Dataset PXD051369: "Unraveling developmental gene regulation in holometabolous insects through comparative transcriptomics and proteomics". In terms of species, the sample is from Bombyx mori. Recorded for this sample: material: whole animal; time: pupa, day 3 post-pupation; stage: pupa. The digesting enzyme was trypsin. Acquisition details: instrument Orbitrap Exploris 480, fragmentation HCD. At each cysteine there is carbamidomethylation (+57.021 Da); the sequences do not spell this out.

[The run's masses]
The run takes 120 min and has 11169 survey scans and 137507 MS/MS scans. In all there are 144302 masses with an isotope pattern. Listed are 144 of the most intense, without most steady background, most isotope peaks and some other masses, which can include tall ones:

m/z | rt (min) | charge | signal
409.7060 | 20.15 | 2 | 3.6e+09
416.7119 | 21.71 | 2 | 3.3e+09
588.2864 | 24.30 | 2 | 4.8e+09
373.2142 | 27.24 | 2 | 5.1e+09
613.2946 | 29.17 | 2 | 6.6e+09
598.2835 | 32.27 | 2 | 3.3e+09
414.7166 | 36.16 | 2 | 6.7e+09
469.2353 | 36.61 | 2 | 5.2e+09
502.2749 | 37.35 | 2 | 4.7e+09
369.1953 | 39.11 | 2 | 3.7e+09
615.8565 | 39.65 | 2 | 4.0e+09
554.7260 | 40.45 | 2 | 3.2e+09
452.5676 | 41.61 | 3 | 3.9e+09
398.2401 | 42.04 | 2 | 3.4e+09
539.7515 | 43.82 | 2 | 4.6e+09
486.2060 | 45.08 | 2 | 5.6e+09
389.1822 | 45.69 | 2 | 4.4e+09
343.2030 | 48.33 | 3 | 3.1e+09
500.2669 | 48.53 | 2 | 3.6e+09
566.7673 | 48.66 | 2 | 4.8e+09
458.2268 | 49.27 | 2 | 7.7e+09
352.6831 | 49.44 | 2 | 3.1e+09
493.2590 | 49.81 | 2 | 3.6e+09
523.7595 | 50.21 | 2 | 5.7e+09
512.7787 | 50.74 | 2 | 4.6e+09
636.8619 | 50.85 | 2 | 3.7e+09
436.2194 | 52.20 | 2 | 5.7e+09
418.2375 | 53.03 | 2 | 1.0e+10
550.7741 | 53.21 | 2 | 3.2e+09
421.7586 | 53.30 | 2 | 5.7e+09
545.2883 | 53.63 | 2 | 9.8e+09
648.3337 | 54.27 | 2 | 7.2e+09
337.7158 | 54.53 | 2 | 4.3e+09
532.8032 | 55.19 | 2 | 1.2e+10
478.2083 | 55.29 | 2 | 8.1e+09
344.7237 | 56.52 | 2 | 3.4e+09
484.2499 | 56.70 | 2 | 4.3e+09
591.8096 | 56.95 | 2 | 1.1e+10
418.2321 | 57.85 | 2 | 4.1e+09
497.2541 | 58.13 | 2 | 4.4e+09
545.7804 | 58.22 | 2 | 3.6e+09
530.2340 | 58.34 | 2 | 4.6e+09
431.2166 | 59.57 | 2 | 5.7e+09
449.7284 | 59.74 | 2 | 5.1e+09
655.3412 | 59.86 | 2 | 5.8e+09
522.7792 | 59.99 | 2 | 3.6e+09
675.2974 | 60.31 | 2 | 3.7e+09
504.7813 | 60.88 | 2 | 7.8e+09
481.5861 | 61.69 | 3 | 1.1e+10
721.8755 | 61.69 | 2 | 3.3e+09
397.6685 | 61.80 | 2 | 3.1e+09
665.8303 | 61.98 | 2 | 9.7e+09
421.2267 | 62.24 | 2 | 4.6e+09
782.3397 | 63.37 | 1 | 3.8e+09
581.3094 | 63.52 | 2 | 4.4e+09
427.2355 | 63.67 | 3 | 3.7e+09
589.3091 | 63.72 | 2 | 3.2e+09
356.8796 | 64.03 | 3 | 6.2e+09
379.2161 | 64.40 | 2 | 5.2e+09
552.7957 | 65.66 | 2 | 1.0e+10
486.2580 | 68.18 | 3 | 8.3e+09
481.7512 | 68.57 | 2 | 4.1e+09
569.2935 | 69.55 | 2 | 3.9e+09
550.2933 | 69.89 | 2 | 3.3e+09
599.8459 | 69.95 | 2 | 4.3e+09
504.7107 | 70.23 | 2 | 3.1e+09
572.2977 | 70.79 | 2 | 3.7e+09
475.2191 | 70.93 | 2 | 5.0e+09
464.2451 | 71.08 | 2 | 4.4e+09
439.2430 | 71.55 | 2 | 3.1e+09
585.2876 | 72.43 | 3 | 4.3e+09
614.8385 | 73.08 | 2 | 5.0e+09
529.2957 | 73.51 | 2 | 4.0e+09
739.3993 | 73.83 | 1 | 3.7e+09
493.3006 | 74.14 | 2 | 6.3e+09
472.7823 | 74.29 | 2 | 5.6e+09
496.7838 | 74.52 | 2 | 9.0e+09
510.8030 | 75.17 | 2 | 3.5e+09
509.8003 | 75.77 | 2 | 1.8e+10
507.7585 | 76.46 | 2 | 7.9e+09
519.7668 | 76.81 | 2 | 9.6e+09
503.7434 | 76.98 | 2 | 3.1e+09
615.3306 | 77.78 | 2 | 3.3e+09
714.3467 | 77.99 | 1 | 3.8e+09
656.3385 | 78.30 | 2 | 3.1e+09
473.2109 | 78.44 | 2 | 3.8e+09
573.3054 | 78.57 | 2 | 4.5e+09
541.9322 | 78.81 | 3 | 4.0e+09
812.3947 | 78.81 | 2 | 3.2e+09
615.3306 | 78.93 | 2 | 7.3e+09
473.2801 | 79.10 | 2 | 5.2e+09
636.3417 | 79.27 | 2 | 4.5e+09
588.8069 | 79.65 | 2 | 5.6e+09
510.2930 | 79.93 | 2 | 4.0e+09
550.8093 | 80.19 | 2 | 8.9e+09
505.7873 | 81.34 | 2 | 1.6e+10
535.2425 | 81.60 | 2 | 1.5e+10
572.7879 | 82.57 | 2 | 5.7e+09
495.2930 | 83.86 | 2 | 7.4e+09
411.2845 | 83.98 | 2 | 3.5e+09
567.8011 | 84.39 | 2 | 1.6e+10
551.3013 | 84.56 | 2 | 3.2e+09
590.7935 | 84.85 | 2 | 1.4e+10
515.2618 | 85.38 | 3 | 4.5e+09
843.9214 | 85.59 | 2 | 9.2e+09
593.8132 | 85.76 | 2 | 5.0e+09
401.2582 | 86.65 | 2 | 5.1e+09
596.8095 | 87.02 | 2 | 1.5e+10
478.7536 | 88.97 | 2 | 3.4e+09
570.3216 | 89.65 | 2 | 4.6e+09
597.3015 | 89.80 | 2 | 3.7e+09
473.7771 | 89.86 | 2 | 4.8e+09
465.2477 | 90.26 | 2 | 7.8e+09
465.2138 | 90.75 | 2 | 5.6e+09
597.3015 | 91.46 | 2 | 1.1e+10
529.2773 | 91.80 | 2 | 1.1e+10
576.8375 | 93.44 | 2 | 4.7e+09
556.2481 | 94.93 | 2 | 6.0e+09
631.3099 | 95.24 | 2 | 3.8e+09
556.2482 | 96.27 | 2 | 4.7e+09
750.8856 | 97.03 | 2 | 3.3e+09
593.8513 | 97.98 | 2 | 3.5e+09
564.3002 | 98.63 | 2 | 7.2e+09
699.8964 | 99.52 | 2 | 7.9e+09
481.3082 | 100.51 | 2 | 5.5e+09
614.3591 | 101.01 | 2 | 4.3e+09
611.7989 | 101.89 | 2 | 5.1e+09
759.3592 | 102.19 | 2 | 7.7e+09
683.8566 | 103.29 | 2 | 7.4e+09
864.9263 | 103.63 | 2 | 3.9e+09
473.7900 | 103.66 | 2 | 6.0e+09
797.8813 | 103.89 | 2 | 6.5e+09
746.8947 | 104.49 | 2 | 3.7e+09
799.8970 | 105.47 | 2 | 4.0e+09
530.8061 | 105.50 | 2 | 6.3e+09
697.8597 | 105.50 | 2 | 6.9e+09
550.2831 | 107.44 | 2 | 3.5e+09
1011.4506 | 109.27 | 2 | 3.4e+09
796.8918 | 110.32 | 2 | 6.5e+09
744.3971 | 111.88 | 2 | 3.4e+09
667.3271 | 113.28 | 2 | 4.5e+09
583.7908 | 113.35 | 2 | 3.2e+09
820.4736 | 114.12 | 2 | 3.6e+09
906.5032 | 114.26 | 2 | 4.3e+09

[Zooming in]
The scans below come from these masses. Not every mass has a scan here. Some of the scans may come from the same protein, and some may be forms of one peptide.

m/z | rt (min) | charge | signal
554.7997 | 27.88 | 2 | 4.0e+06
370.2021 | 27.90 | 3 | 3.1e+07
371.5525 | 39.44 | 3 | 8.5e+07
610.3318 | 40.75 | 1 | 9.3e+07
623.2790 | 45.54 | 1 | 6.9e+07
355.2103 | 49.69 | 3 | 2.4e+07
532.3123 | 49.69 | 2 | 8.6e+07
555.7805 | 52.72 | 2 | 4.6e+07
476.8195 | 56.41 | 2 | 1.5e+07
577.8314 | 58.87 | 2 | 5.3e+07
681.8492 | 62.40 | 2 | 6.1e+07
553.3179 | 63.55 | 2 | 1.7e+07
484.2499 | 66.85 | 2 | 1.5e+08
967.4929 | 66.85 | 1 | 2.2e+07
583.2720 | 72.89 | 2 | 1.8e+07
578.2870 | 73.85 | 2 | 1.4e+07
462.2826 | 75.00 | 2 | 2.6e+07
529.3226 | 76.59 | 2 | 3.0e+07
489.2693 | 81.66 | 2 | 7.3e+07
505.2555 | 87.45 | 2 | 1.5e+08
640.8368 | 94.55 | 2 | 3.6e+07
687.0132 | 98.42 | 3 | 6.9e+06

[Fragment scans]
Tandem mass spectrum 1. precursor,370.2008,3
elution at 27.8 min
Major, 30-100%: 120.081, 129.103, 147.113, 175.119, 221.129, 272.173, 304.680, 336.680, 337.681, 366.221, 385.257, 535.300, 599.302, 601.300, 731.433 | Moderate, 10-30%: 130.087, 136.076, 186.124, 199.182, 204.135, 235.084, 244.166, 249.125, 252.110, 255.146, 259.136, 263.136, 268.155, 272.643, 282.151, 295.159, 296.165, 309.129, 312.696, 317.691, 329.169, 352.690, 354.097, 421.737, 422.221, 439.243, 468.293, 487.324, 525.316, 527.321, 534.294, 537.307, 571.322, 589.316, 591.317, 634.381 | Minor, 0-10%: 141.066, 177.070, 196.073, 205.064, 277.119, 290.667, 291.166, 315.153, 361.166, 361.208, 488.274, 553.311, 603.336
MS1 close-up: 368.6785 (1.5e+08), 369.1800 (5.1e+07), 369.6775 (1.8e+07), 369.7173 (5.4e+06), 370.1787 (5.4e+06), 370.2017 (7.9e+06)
Annotated peaks:
366.221  y6^2+
129.103  y1-18
221.129  a2
120.081  imm(F)
731.433  y6
147.113  y1
249.125  b2
244.166  y2
634.381  y5
421.737  y7-18^2+
130.087  y1-17
317.691  y5^2+
488.274  int PPRH
Ranking:
#1 TFEPPRHPK (near certain)
From: Ribosomal protein L23A (RpL23A, Q5UAR5)

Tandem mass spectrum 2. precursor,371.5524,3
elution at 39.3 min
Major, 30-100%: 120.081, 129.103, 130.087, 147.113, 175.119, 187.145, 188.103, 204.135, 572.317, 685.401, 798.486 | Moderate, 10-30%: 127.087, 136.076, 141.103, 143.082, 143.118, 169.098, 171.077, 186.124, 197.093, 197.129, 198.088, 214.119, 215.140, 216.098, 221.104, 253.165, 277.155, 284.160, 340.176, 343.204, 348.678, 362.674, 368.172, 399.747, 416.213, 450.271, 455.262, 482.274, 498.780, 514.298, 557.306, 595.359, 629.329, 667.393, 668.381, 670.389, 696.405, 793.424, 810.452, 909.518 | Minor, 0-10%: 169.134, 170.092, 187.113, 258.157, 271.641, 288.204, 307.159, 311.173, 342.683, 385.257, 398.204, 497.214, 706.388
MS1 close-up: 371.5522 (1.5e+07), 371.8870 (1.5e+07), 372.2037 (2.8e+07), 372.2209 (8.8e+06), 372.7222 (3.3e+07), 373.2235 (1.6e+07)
Annotated peaks:
685.401  y6
204.135  y2
129.103  y1-18
798.486  y7
130.087  y1-17
147.113  y1
572.317  y5
186.124  a2
482.274  int IRPD
498.780  y9-17^2+
214.119  b2
416.213  y4
667.393  y6-18
450.271  y8^2+
197.093  b2-17
343.204  y6^2+
909.518  b8
399.747  y7^2+
455.262  b8^2+
668.381  y6-17
398.204  y4-18
Ranking:
#1 VNTLIRPDGK (near certain)
From: Ribosomal protein L23A (RpL23A, Q5UAR5)

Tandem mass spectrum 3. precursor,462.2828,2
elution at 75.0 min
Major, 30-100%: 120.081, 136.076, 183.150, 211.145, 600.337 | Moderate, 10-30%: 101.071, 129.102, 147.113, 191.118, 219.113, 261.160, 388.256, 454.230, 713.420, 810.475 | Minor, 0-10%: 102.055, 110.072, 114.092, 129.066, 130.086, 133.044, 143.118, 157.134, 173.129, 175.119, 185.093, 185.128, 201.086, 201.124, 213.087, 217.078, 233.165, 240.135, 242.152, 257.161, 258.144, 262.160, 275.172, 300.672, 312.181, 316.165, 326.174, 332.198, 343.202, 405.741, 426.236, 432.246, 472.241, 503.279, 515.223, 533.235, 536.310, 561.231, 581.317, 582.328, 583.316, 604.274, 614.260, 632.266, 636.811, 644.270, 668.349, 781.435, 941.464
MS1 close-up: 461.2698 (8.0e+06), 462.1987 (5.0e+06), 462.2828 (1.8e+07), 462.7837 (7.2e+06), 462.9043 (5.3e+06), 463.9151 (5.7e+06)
Annotated peaks:
600.337  y5
183.150  a2
211.145  b2
713.420  y6
101.071  imm(Q)
388.256  y3
454.230  int PDLQ
129.102  y1-18
810.475  y7
147.113  y1
326.174  int IPD
213.087  int PD
130.086  y1-17
275.172  y2
405.741  y7^2+
258.144  y2-17
503.279  y4
300.672  y5^2+
583.316  y5-17
185.093  int PD-28
582.328  y5-18
257.161  y2-18
242.152  int LQ
536.310  b5
Ranking:
#1 LPIPDLQK (near certain)
From: Choline/carnitine acyltransferase domain-containing protein (A0A8R2C7Q4)

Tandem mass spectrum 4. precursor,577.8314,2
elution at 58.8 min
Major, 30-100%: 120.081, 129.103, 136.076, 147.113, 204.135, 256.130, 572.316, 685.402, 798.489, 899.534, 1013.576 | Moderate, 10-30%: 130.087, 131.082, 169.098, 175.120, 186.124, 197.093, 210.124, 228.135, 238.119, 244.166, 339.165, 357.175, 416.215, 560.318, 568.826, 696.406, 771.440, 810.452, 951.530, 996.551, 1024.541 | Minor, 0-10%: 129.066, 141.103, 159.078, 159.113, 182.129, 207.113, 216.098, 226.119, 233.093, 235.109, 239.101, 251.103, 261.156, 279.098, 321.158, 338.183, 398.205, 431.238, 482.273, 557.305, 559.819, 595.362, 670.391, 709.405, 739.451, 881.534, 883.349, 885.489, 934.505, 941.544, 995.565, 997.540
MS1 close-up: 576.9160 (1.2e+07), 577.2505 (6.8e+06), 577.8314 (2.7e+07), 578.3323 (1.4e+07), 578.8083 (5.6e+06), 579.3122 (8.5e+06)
Compared with scan 2, this peptide measures about 42.01 Da heavier. The peaks in common include scan 2's y1, y2, y4, y5, y6 and y7. Shifted by that mass: that scan's b2 to 256.130, b8 to 951.530.
Annotated peaks:
899.534  y8
685.402  y6
798.489  y7
1013.576  y9
129.103  y1-18
204.135  y2
256.130  b2
572.316  y5
147.113  y1
951.530  b8
357.175  b3
339.165  b3-18
130.087  y1-17
996.551  y9-17
416.215  y4
238.119  b2-18
568.826  precursor-18^2+
228.135  a2
186.124  y2-18
995.565  y9-18
934.505  b8-17
216.098  int NT
739.451  b6
482.273  int IRPD
239.101  b2-17
398.205  y4-18
Ranking:
#1 [+42.0106]-VNTLIRPDGK (likely)
From: Ribosomal protein L23A (RpL23A, Q5UAR5), if the peptide is right

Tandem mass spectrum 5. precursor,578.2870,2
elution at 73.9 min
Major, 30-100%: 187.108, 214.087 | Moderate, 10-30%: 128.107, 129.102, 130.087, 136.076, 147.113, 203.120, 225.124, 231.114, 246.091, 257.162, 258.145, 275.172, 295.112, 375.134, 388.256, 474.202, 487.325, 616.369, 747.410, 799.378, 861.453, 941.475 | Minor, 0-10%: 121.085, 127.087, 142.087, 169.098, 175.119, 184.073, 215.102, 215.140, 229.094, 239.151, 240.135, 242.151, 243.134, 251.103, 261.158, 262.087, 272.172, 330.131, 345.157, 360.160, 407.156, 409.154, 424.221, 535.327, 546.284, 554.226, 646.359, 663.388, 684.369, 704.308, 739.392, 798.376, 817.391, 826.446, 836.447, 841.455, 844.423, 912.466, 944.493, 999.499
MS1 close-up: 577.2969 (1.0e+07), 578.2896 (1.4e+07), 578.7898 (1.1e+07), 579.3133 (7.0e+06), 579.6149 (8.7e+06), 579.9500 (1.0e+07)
Annotated peaks:
187.108  a2
147.113  y1
129.102  y1-18
258.145  y2-17
388.256  y3
136.076  imm(Y)
275.172  y2
130.087  y1-17
257.162  y2-18
941.475  y7
215.102  b2
407.156  int DYQ
535.327  y4
554.226  int DYQF
826.446  y6
330.131  b3
646.359  y5-17
663.388  y5
Ranking:
#1 DVDYQFLQK (near certain)
From: Choline/carnitine acyltransferase domain-containing protein (A0A8R2C7Q4)

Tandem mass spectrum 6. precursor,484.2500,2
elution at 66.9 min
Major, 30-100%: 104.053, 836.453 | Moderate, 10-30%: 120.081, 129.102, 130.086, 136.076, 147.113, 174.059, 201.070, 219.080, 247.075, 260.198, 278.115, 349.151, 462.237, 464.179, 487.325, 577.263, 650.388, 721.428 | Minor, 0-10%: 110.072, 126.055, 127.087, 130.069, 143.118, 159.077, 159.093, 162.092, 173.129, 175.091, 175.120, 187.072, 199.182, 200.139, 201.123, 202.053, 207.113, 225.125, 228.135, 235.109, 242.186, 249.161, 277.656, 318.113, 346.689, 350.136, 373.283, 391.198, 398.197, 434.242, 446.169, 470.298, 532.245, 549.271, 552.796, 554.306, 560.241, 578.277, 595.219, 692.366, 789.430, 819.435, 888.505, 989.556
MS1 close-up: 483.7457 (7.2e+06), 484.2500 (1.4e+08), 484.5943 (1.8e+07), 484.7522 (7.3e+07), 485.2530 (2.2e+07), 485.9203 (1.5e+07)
Annotated peaks:
104.053  imm(M)
836.453  y7
247.075  b2
464.179  int DAYN
147.113  y1
721.428  y6
349.151  int AYN
278.115  int YN
219.080  a2
136.076  imm(Y)
129.102  y1-18
260.198  y2
650.388  y5
462.237  int AYNI
487.325  y4
130.086  y1-17
350.136  int DAY
373.283  y3
200.139  int NI-28
207.113  int AY-28
228.135  int NI
318.113  b3
391.198  int YNI
235.109  int AY
187.072  int DA
159.077  int DA-28
470.298  y4-17
595.219  b5
242.186  y2-18
Ranking:
#1 MDAYNIIK (near certain)
From: Ribosomal protein L23A (RpL23A, Q5UAR5)

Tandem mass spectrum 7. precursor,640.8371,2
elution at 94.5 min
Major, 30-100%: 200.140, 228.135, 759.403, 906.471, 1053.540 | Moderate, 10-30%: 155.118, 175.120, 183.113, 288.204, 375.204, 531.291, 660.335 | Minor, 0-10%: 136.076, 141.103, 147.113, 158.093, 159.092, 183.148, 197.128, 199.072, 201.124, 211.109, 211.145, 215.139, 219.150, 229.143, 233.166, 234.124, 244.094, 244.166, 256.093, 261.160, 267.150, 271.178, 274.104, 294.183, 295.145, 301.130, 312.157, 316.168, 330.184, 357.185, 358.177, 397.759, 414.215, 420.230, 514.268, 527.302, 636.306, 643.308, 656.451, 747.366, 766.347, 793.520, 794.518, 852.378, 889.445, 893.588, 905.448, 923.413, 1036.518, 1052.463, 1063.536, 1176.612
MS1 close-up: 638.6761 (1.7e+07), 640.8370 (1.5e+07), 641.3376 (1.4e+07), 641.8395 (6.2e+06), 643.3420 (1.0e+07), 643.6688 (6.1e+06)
Annotated peaks:
200.140  a2
1053.540  y8
906.471  y7
228.135  b2
759.403  y6
660.335  y5
175.120  y1
375.204  b3
531.291  y4
288.204  y2
267.150  int FF-28
295.145  int FF
211.109  b2-17
233.166  int IF-28
1036.518  y8-17
158.093  y1-17
358.177  b3-17
244.094  int EN
271.178  y2-17
514.268  y4-17
261.160  int IF
889.445  y7-17
643.308  y5-17
Ranking:
#1 NIFFVENEIR (near certain)
From: Peptidase S1 domain-containing protein (A0A8R2G971)

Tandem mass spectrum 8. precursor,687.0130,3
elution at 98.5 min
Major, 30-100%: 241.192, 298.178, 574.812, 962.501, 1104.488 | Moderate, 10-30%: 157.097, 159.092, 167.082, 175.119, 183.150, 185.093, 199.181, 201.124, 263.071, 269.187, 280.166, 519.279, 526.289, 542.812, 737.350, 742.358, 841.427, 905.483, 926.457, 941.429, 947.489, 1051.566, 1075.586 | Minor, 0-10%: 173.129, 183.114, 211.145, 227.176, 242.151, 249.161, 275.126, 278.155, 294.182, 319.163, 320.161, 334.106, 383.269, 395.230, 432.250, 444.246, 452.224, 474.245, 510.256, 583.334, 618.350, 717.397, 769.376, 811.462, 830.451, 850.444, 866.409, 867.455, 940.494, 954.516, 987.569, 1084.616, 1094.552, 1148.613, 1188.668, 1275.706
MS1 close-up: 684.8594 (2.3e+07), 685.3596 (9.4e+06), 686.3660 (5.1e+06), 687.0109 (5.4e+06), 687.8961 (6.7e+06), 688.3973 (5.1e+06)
Annotated peaks:
947.489  y9
263.071  b2
737.350  y7
1094.552  y10
334.106  b3
850.444  y8
474.245  y9^2+
278.155  y2
Ranking:
#1 M[+15.9949]DAYNIIKFPLTSEAAMK (very likely)
From: Ribosomal protein L23A (RpL23A, Q5UAR5)

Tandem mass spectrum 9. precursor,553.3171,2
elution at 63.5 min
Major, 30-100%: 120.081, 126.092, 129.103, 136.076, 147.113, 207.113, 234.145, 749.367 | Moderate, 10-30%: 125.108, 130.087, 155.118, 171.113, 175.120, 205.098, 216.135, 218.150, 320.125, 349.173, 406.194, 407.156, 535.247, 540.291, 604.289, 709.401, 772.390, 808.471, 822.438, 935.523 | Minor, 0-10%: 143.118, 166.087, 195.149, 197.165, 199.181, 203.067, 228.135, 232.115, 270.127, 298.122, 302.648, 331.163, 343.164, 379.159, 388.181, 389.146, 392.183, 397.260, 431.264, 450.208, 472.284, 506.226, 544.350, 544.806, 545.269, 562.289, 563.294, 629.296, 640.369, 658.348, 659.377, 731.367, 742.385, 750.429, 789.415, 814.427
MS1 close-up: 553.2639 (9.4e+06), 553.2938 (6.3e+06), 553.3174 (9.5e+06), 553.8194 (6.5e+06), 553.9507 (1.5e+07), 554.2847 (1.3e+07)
Annotated peaks:
129.103  y1-18
147.113  y1
136.076  imm(Y)
822.438  y7
130.087  y1-17
171.113  b1
216.135  y4^2+
218.150  y2
772.390  b6-17
935.523  y8
544.806  precursor-17^2+
789.415  b6
544.350  y5
659.377  y6
143.118  a1
658.348  b5-17
506.226  int YDIN
562.289  b4
431.264  y4
343.164  int DIN
392.183  int LYD
Ranking:
#1 [+42.0106]-KLYDINVAK (very likely)
From: Ribosomal protein L23A (RpL23A, Q5UAR5)

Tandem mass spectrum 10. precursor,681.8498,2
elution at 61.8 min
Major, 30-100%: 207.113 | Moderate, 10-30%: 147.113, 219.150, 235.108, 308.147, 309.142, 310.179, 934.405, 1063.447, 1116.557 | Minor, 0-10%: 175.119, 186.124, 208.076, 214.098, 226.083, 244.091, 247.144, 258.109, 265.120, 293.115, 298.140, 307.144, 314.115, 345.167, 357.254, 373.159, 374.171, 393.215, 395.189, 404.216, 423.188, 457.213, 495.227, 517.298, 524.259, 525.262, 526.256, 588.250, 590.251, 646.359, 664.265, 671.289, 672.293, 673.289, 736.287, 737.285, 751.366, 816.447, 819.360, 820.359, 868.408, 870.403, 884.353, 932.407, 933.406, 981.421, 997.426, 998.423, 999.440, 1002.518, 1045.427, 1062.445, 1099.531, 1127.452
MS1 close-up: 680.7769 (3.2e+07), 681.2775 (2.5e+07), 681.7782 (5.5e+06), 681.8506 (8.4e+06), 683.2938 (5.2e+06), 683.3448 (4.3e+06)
Annotated peaks:
219.150  a2
147.113  y1
1116.557  y10
816.447  y7
247.144  b2
1002.518  y9
517.298  y4
1099.531  y10-17
404.216  y3
Ranking:
#1 FVNGEGLEIQEK (near certain)
From: Choline/carnitine acyltransferase domain-containing protein (A0A8R2C7Q4)

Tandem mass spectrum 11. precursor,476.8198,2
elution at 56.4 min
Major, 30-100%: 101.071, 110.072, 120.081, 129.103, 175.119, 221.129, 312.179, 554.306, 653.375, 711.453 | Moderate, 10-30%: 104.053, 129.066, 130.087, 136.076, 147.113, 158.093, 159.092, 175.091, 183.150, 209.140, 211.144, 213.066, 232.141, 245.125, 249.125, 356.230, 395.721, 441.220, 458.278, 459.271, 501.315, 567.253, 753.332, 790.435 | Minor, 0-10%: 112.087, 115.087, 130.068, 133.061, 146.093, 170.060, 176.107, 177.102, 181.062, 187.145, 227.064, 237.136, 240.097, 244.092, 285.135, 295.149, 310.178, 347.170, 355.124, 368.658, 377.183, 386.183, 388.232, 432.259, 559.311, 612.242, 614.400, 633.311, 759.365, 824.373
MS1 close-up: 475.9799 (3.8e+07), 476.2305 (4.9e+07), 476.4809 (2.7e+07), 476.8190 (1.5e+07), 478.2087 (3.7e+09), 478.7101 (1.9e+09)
Annotated peaks:
711.453  y7
175.119  y1
501.315  y5
232.141  y2
158.093  y1-17
356.230  y7^2+
388.232  y4
614.400  y6
112.087  imm(R-17)
Ranking:
#1 KIPIIVGGR (near certain)
From: Peptidase S1 domain-containing protein (A0A8R2G971)
Further peaks fit a co-eluting peptide: TFQQDQDTFHVIEHR/4 at m/z 475.98, with b2 249.125, y2 312.179, b3 377.183, y3 441.220, y4 554.306, y5 653.375, y6 790.435

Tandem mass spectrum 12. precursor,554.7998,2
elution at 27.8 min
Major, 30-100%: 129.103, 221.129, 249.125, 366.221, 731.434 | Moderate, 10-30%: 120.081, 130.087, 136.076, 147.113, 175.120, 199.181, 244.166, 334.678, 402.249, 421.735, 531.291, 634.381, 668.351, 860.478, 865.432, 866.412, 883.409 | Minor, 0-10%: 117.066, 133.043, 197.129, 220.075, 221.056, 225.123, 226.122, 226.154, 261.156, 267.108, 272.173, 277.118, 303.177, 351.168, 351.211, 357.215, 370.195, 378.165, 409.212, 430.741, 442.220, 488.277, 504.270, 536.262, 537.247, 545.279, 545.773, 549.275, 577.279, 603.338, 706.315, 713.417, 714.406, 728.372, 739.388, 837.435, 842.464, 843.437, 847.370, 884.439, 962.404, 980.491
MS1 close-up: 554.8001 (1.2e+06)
The same neutral mass as scan 1, in a different charge state and at about the same time. The peaks in common include scan 1's b2, y1, y2, y5, y6 and y6^2+.
Annotated peaks:
221.129  a2
731.434  y6
366.221  y6^2+
129.103  y1-18
249.125  b2
244.166  y2
147.113  y1
860.478  y7
634.381  y5
865.432  b7
120.081  imm(F)
130.087  y1-17
421.735  y7-18^2+
488.277  int PPRH
728.372  b6
842.464  y7-18
226.154  y2-18
714.406  y6-17
430.741  y7^2+
277.118  int FE
837.435  a7
378.165  b3
504.270  y8^2+
Ranking:
#1 TFEPPRHPK (near certain)
From: Ribosomal protein L23A (RpL23A, Q5UAR5)

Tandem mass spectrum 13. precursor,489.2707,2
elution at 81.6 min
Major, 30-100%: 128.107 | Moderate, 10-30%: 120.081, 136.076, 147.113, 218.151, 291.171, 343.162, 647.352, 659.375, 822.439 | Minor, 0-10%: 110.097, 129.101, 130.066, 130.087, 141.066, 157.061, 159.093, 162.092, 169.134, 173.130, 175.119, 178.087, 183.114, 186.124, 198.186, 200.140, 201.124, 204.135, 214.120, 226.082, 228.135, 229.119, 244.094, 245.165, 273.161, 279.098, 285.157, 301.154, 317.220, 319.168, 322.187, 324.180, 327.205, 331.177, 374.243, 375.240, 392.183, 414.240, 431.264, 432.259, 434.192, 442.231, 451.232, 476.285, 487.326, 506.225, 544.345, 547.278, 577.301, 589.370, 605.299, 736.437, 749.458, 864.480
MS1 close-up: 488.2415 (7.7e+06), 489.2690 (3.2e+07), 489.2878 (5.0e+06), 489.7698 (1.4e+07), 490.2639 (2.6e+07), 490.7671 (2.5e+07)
Relative to scan 9, this peptide measures about 128.09 Da lighter. Shared peaks include scan 9's y1, y2, y4, y5, y6 and y7. Shifted by that mass: scan 9's b4 to 434.192 (b3 here).
Annotated peaks:
128.107  a1
659.375  y6
136.076  imm(Y)
343.162  int DIN
291.171  a2
822.439  y7
147.113  y1
218.151  y2
434.192  b3
129.101  y1-18
544.345  y5
130.087  y1-17
431.264  y4
201.124  y2-17
442.231  int DINV
317.220  y3
229.119  int DI
228.135  int IN
506.225  int YDIN
214.120  int NV
414.240  y4-17
186.124  int NV-28
279.098  int YD
392.183  int YDI
301.154  b2-18
200.140  y2-18
327.205  int INV
319.168  b2
285.157  int NVA
547.278  b4
Ranking:
#1 [+42.0106]-LYDINVAK (very likely)
From: Ribosomal protein L23A (RpL23A, Q5UAR5)

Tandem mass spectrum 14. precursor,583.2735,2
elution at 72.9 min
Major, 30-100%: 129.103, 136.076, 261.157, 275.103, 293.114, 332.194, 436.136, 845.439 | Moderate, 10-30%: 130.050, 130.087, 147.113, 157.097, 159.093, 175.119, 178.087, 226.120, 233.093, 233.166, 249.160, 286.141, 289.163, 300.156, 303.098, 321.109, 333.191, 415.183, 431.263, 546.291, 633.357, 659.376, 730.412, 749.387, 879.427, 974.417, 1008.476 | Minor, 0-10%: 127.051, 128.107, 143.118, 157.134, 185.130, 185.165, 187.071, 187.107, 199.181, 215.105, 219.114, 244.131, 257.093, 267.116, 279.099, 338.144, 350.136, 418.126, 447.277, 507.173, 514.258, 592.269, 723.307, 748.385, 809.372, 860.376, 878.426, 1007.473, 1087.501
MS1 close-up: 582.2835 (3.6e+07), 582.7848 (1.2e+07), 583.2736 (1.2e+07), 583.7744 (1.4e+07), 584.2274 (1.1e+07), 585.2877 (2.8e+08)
Annotated peaks:
293.114  a2
136.076  imm(Y)
129.103  y1-18
845.439  y8
261.157  y2
436.136  b3
332.194  y3
730.412  y7
147.113  y1
659.376  y6
546.291  y5
431.263  y4
130.050  a1
415.183  int DALD
303.098  b2-18
300.156  int DAL
321.109  b2
286.141  int DVA
130.087  y1-17
244.131  y2-17
215.105  int DV
418.126  b3-18
187.107  int DV-28
279.099  int YD
187.071  int DA
350.136  int YDA
507.173  b4
157.134  int AL-28
185.130  int AL
Ranking:
#1 [+42.0106]-DYDALDVANK (likely)
From: Ribosomal protein L23A (RpL23A, Q5UAR5), if the peptide is right

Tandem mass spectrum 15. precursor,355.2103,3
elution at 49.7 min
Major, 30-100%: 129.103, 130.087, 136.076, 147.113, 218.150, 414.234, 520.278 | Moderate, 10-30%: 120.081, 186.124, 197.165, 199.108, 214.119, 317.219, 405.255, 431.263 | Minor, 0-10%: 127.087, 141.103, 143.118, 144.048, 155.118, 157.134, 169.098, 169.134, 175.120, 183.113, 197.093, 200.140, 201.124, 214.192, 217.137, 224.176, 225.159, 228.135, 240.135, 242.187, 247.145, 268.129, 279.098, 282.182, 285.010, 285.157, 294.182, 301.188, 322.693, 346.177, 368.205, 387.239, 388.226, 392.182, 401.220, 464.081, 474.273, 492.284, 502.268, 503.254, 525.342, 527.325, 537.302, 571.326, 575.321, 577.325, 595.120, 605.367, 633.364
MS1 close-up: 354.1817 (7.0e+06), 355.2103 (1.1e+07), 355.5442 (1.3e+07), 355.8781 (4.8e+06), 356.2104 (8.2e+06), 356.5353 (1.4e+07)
Against scan 9, this peptide measures about 42.01 Da lighter. Shared peaks include that scan's y1, y2 and y4. Moved by the same mass: scan 9's b4 to 520.278.
Annotated peaks:
129.103  y1-18
520.278  b4
218.150  y2
147.113  y1
130.087  y1-17
136.076  imm(Y)
414.234  y4-17
431.263  y4
186.124  int NV-28
317.219  y3
214.119  int NV
405.255  b3
242.187  b2
201.124  y2-17
200.140  y2-18
503.254  b4-17
527.325  y5-17
387.239  b3-18
502.268  b4-18
392.182  int LYD
224.176  b2-18
633.364  b5
492.284  a4
279.098  int YD
285.157  int NVA
228.135  int IN
225.159  b2-17
214.192  a2
605.367  a5
388.226  b3-17
Ranking:
#1 KLYDINVAK (near certain)
From: Ribosomal protein L23A (RpL23A, Q5UAR5)

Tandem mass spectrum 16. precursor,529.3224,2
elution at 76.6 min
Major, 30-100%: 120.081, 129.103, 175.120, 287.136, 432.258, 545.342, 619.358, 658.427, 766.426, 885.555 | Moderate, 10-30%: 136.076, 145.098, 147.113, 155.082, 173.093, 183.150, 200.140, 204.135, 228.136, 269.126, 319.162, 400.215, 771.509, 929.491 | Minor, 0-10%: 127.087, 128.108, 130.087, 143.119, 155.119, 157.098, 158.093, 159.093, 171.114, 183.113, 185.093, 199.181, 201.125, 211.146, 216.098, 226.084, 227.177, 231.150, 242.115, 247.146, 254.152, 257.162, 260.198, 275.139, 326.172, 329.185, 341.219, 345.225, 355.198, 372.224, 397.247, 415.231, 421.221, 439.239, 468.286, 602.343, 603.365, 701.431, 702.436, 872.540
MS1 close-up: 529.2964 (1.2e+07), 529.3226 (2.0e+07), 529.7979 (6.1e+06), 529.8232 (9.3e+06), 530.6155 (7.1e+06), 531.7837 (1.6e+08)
Annotated peaks:
658.427  y6
545.342  y5
432.258  y4
175.120  y1
287.136  b3
885.555  y8
771.509  y7
269.126  b3-18
200.140  int NL-28
155.082  b2-18
145.098  a2
228.136  int NL
173.093  b2
216.098  int TN
257.162  y2-17
345.225  y3
183.113  int IS-18
415.231  y4-17
199.181  int LL-28
341.219  int NLL
227.177  int LL
158.093  y1-17
329.185  int TNL
201.125  int IS
171.114  int AV
143.119  int AV-28
Ranking:
#1 ATNLLISAVR (near certain)
From: Choline/carnitine acyltransferase domain-containing protein (A0A8R2C7Q4)
Further peaks fit a co-eluting peptide: KYFPLSFR/2 at m/z 529.30, with b3 439.239, y5 619.358, y6 766.426, y7 929.491

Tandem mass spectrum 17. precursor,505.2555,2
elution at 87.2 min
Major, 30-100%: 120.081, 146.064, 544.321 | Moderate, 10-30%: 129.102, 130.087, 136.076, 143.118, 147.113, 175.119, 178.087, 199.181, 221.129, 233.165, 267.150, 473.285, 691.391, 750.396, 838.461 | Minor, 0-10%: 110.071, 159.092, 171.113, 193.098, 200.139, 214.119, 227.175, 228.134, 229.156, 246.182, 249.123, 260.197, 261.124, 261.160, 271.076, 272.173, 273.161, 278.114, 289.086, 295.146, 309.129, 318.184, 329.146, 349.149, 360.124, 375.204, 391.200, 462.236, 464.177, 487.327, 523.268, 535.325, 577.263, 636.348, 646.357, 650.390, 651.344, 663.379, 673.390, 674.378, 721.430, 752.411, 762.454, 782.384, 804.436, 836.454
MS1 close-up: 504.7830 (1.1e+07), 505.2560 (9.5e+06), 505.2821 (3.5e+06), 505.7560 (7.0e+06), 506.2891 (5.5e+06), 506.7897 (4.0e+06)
Relative to scan 6, the neutral mass is about 42.01 Da heavier. The peaks in common include that scan's y1, y2, y4, y5, y6 and y7. Shifted by that mass: that scan's b2 to 289.086, b3 to 360.124.
Annotated peaks:
146.064  a1
147.113  y1
136.076  imm(Y)
129.102  y1-18
130.087  y1-17
836.454  y7
349.149  int AYN
721.430  y6
360.124  b3
464.177  int DAYN
289.086  b2
260.197  y2
271.076  b2-18
650.390  y5
487.327  y4
391.200  int YNI
462.236  int AYNI
Ranking:
#1 [+42.0106]-MDAYNIIK (likely)
From: Ribosomal protein L23A (RpL23A, Q5UAR5), if the peptide is right

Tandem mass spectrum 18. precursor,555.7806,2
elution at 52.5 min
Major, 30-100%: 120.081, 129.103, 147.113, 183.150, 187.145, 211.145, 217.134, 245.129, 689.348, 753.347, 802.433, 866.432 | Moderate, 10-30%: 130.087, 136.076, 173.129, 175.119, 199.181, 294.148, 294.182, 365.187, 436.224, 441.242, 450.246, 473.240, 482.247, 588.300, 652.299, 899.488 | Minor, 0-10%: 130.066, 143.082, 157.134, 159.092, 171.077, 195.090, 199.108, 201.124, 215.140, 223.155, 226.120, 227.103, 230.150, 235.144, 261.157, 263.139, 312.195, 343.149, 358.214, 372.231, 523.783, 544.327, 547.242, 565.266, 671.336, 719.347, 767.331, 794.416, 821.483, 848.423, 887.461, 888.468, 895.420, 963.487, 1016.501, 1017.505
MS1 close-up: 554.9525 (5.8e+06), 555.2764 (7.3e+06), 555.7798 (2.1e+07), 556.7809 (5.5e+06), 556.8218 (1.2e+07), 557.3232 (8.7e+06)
Annotated peaks:
120.081  imm(F)
753.347  y7
183.150  int PL-28
129.103  y1-18
689.348  y7-64
217.134  a2
245.129  b2
866.432  y8
802.433  y8-64
147.113  y1
187.145  int LT-28
211.145  int PL
482.247  y9^2+
652.299  y6
450.246  y9-64^2+
294.182  int PLT-18
130.087  y1-17
588.300  y6-64
294.148  y2
473.240  y9-18^2+
436.224  y4
899.488  y9-64
365.187  y3
312.195  int PLT
963.487  y9
215.140  int LT
230.150  y2-64
143.082  int AA
523.783  precursor-64^2+
565.266  y5
848.423  y8-18
358.214  b3
Ranking:
#1 FPLTSEAAM[+15.9949]K (near certain)
From: Ribosomal protein L23A (RpL23A, Q5UAR5)

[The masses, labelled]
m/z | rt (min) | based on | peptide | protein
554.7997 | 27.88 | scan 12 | TFEPPRHPK | RpL23A
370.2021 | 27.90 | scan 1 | TFEPPRHPK | RpL23A
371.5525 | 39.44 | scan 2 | VNTLIRPDGK | RpL23A
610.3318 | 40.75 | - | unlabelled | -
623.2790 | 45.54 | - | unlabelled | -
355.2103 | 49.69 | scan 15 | KLYDINVAK | RpL23A
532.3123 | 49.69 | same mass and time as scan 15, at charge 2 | KLYDINVAK | RpL23A
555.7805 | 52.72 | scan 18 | FPLTSEAAM[+15.9949]K | RpL23A
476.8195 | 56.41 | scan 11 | KIPIIVGGR | Peptidase S1 domain-containing protein (A0A8R2G971)
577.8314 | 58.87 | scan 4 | [+42.0106]-VNTLIRPDGK (uncertain) | RpL23A, if the peptide is right
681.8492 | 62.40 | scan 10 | FVNGEGLEIQEK | Choline/carnitine acyltransferase domain-containing protein (A0A8R2C7Q4)
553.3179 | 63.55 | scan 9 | [+42.0106]-KLYDINVAK | RpL23A
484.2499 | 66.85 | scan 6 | MDAYNIIK | RpL23A
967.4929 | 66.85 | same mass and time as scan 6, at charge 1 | MDAYNIIK | RpL23A
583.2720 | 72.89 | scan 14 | [+42.0106]-DYDALDVANK (uncertain) | RpL23A, if the peptide is right
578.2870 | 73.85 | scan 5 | DVDYQFLQK | Choline/carnitine acyltransferase domain-containing protein (A0A8R2C7Q4)
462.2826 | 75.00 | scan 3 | LPIPDLQK | Choline/carnitine acyltransferase domain-containing protein (A0A8R2C7Q4)
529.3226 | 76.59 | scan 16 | ATNLLISAVR | Choline/carnitine acyltransferase domain-containing protein (A0A8R2C7Q4)
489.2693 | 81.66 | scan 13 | [+42.0106]-LYDINVAK | RpL23A
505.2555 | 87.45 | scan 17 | [+42.0106]-MDAYNIIK (uncertain) | RpL23A, if the peptide is right
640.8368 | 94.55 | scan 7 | NIFFVENEIR | Peptidase S1 domain-containing protein (A0A8R2G971)
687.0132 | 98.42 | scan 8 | M[+15.9949]DAYNIIKFPLTSEAAMK | RpL23A

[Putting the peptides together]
- Scans 1, 2, 6, 8, 9, 12, 13, 15 and 18: 7 peptides of Ribosomal protein L23A (RpL23A, Q5UAR5). These scans cover residues 247-255, 267-284 and 311-329 of its 352 residues. Scans 4, 14 and 17 may belong here too.
- Scans 3, 5, 10 and 16: 4 peptides of Choline/carnitine acyltransferase domain-containing protein (A0A8R2C7Q4). These scans cover residues 33-41, 56-63, 91-102 and 156-165 of its 655 residues.
- Scans 7 and 11: 2 peptides of Peptidase S1 domain-containing protein (A0A8R2G971). These scans cover residues 131-139 and 205-214 of its 397 residues.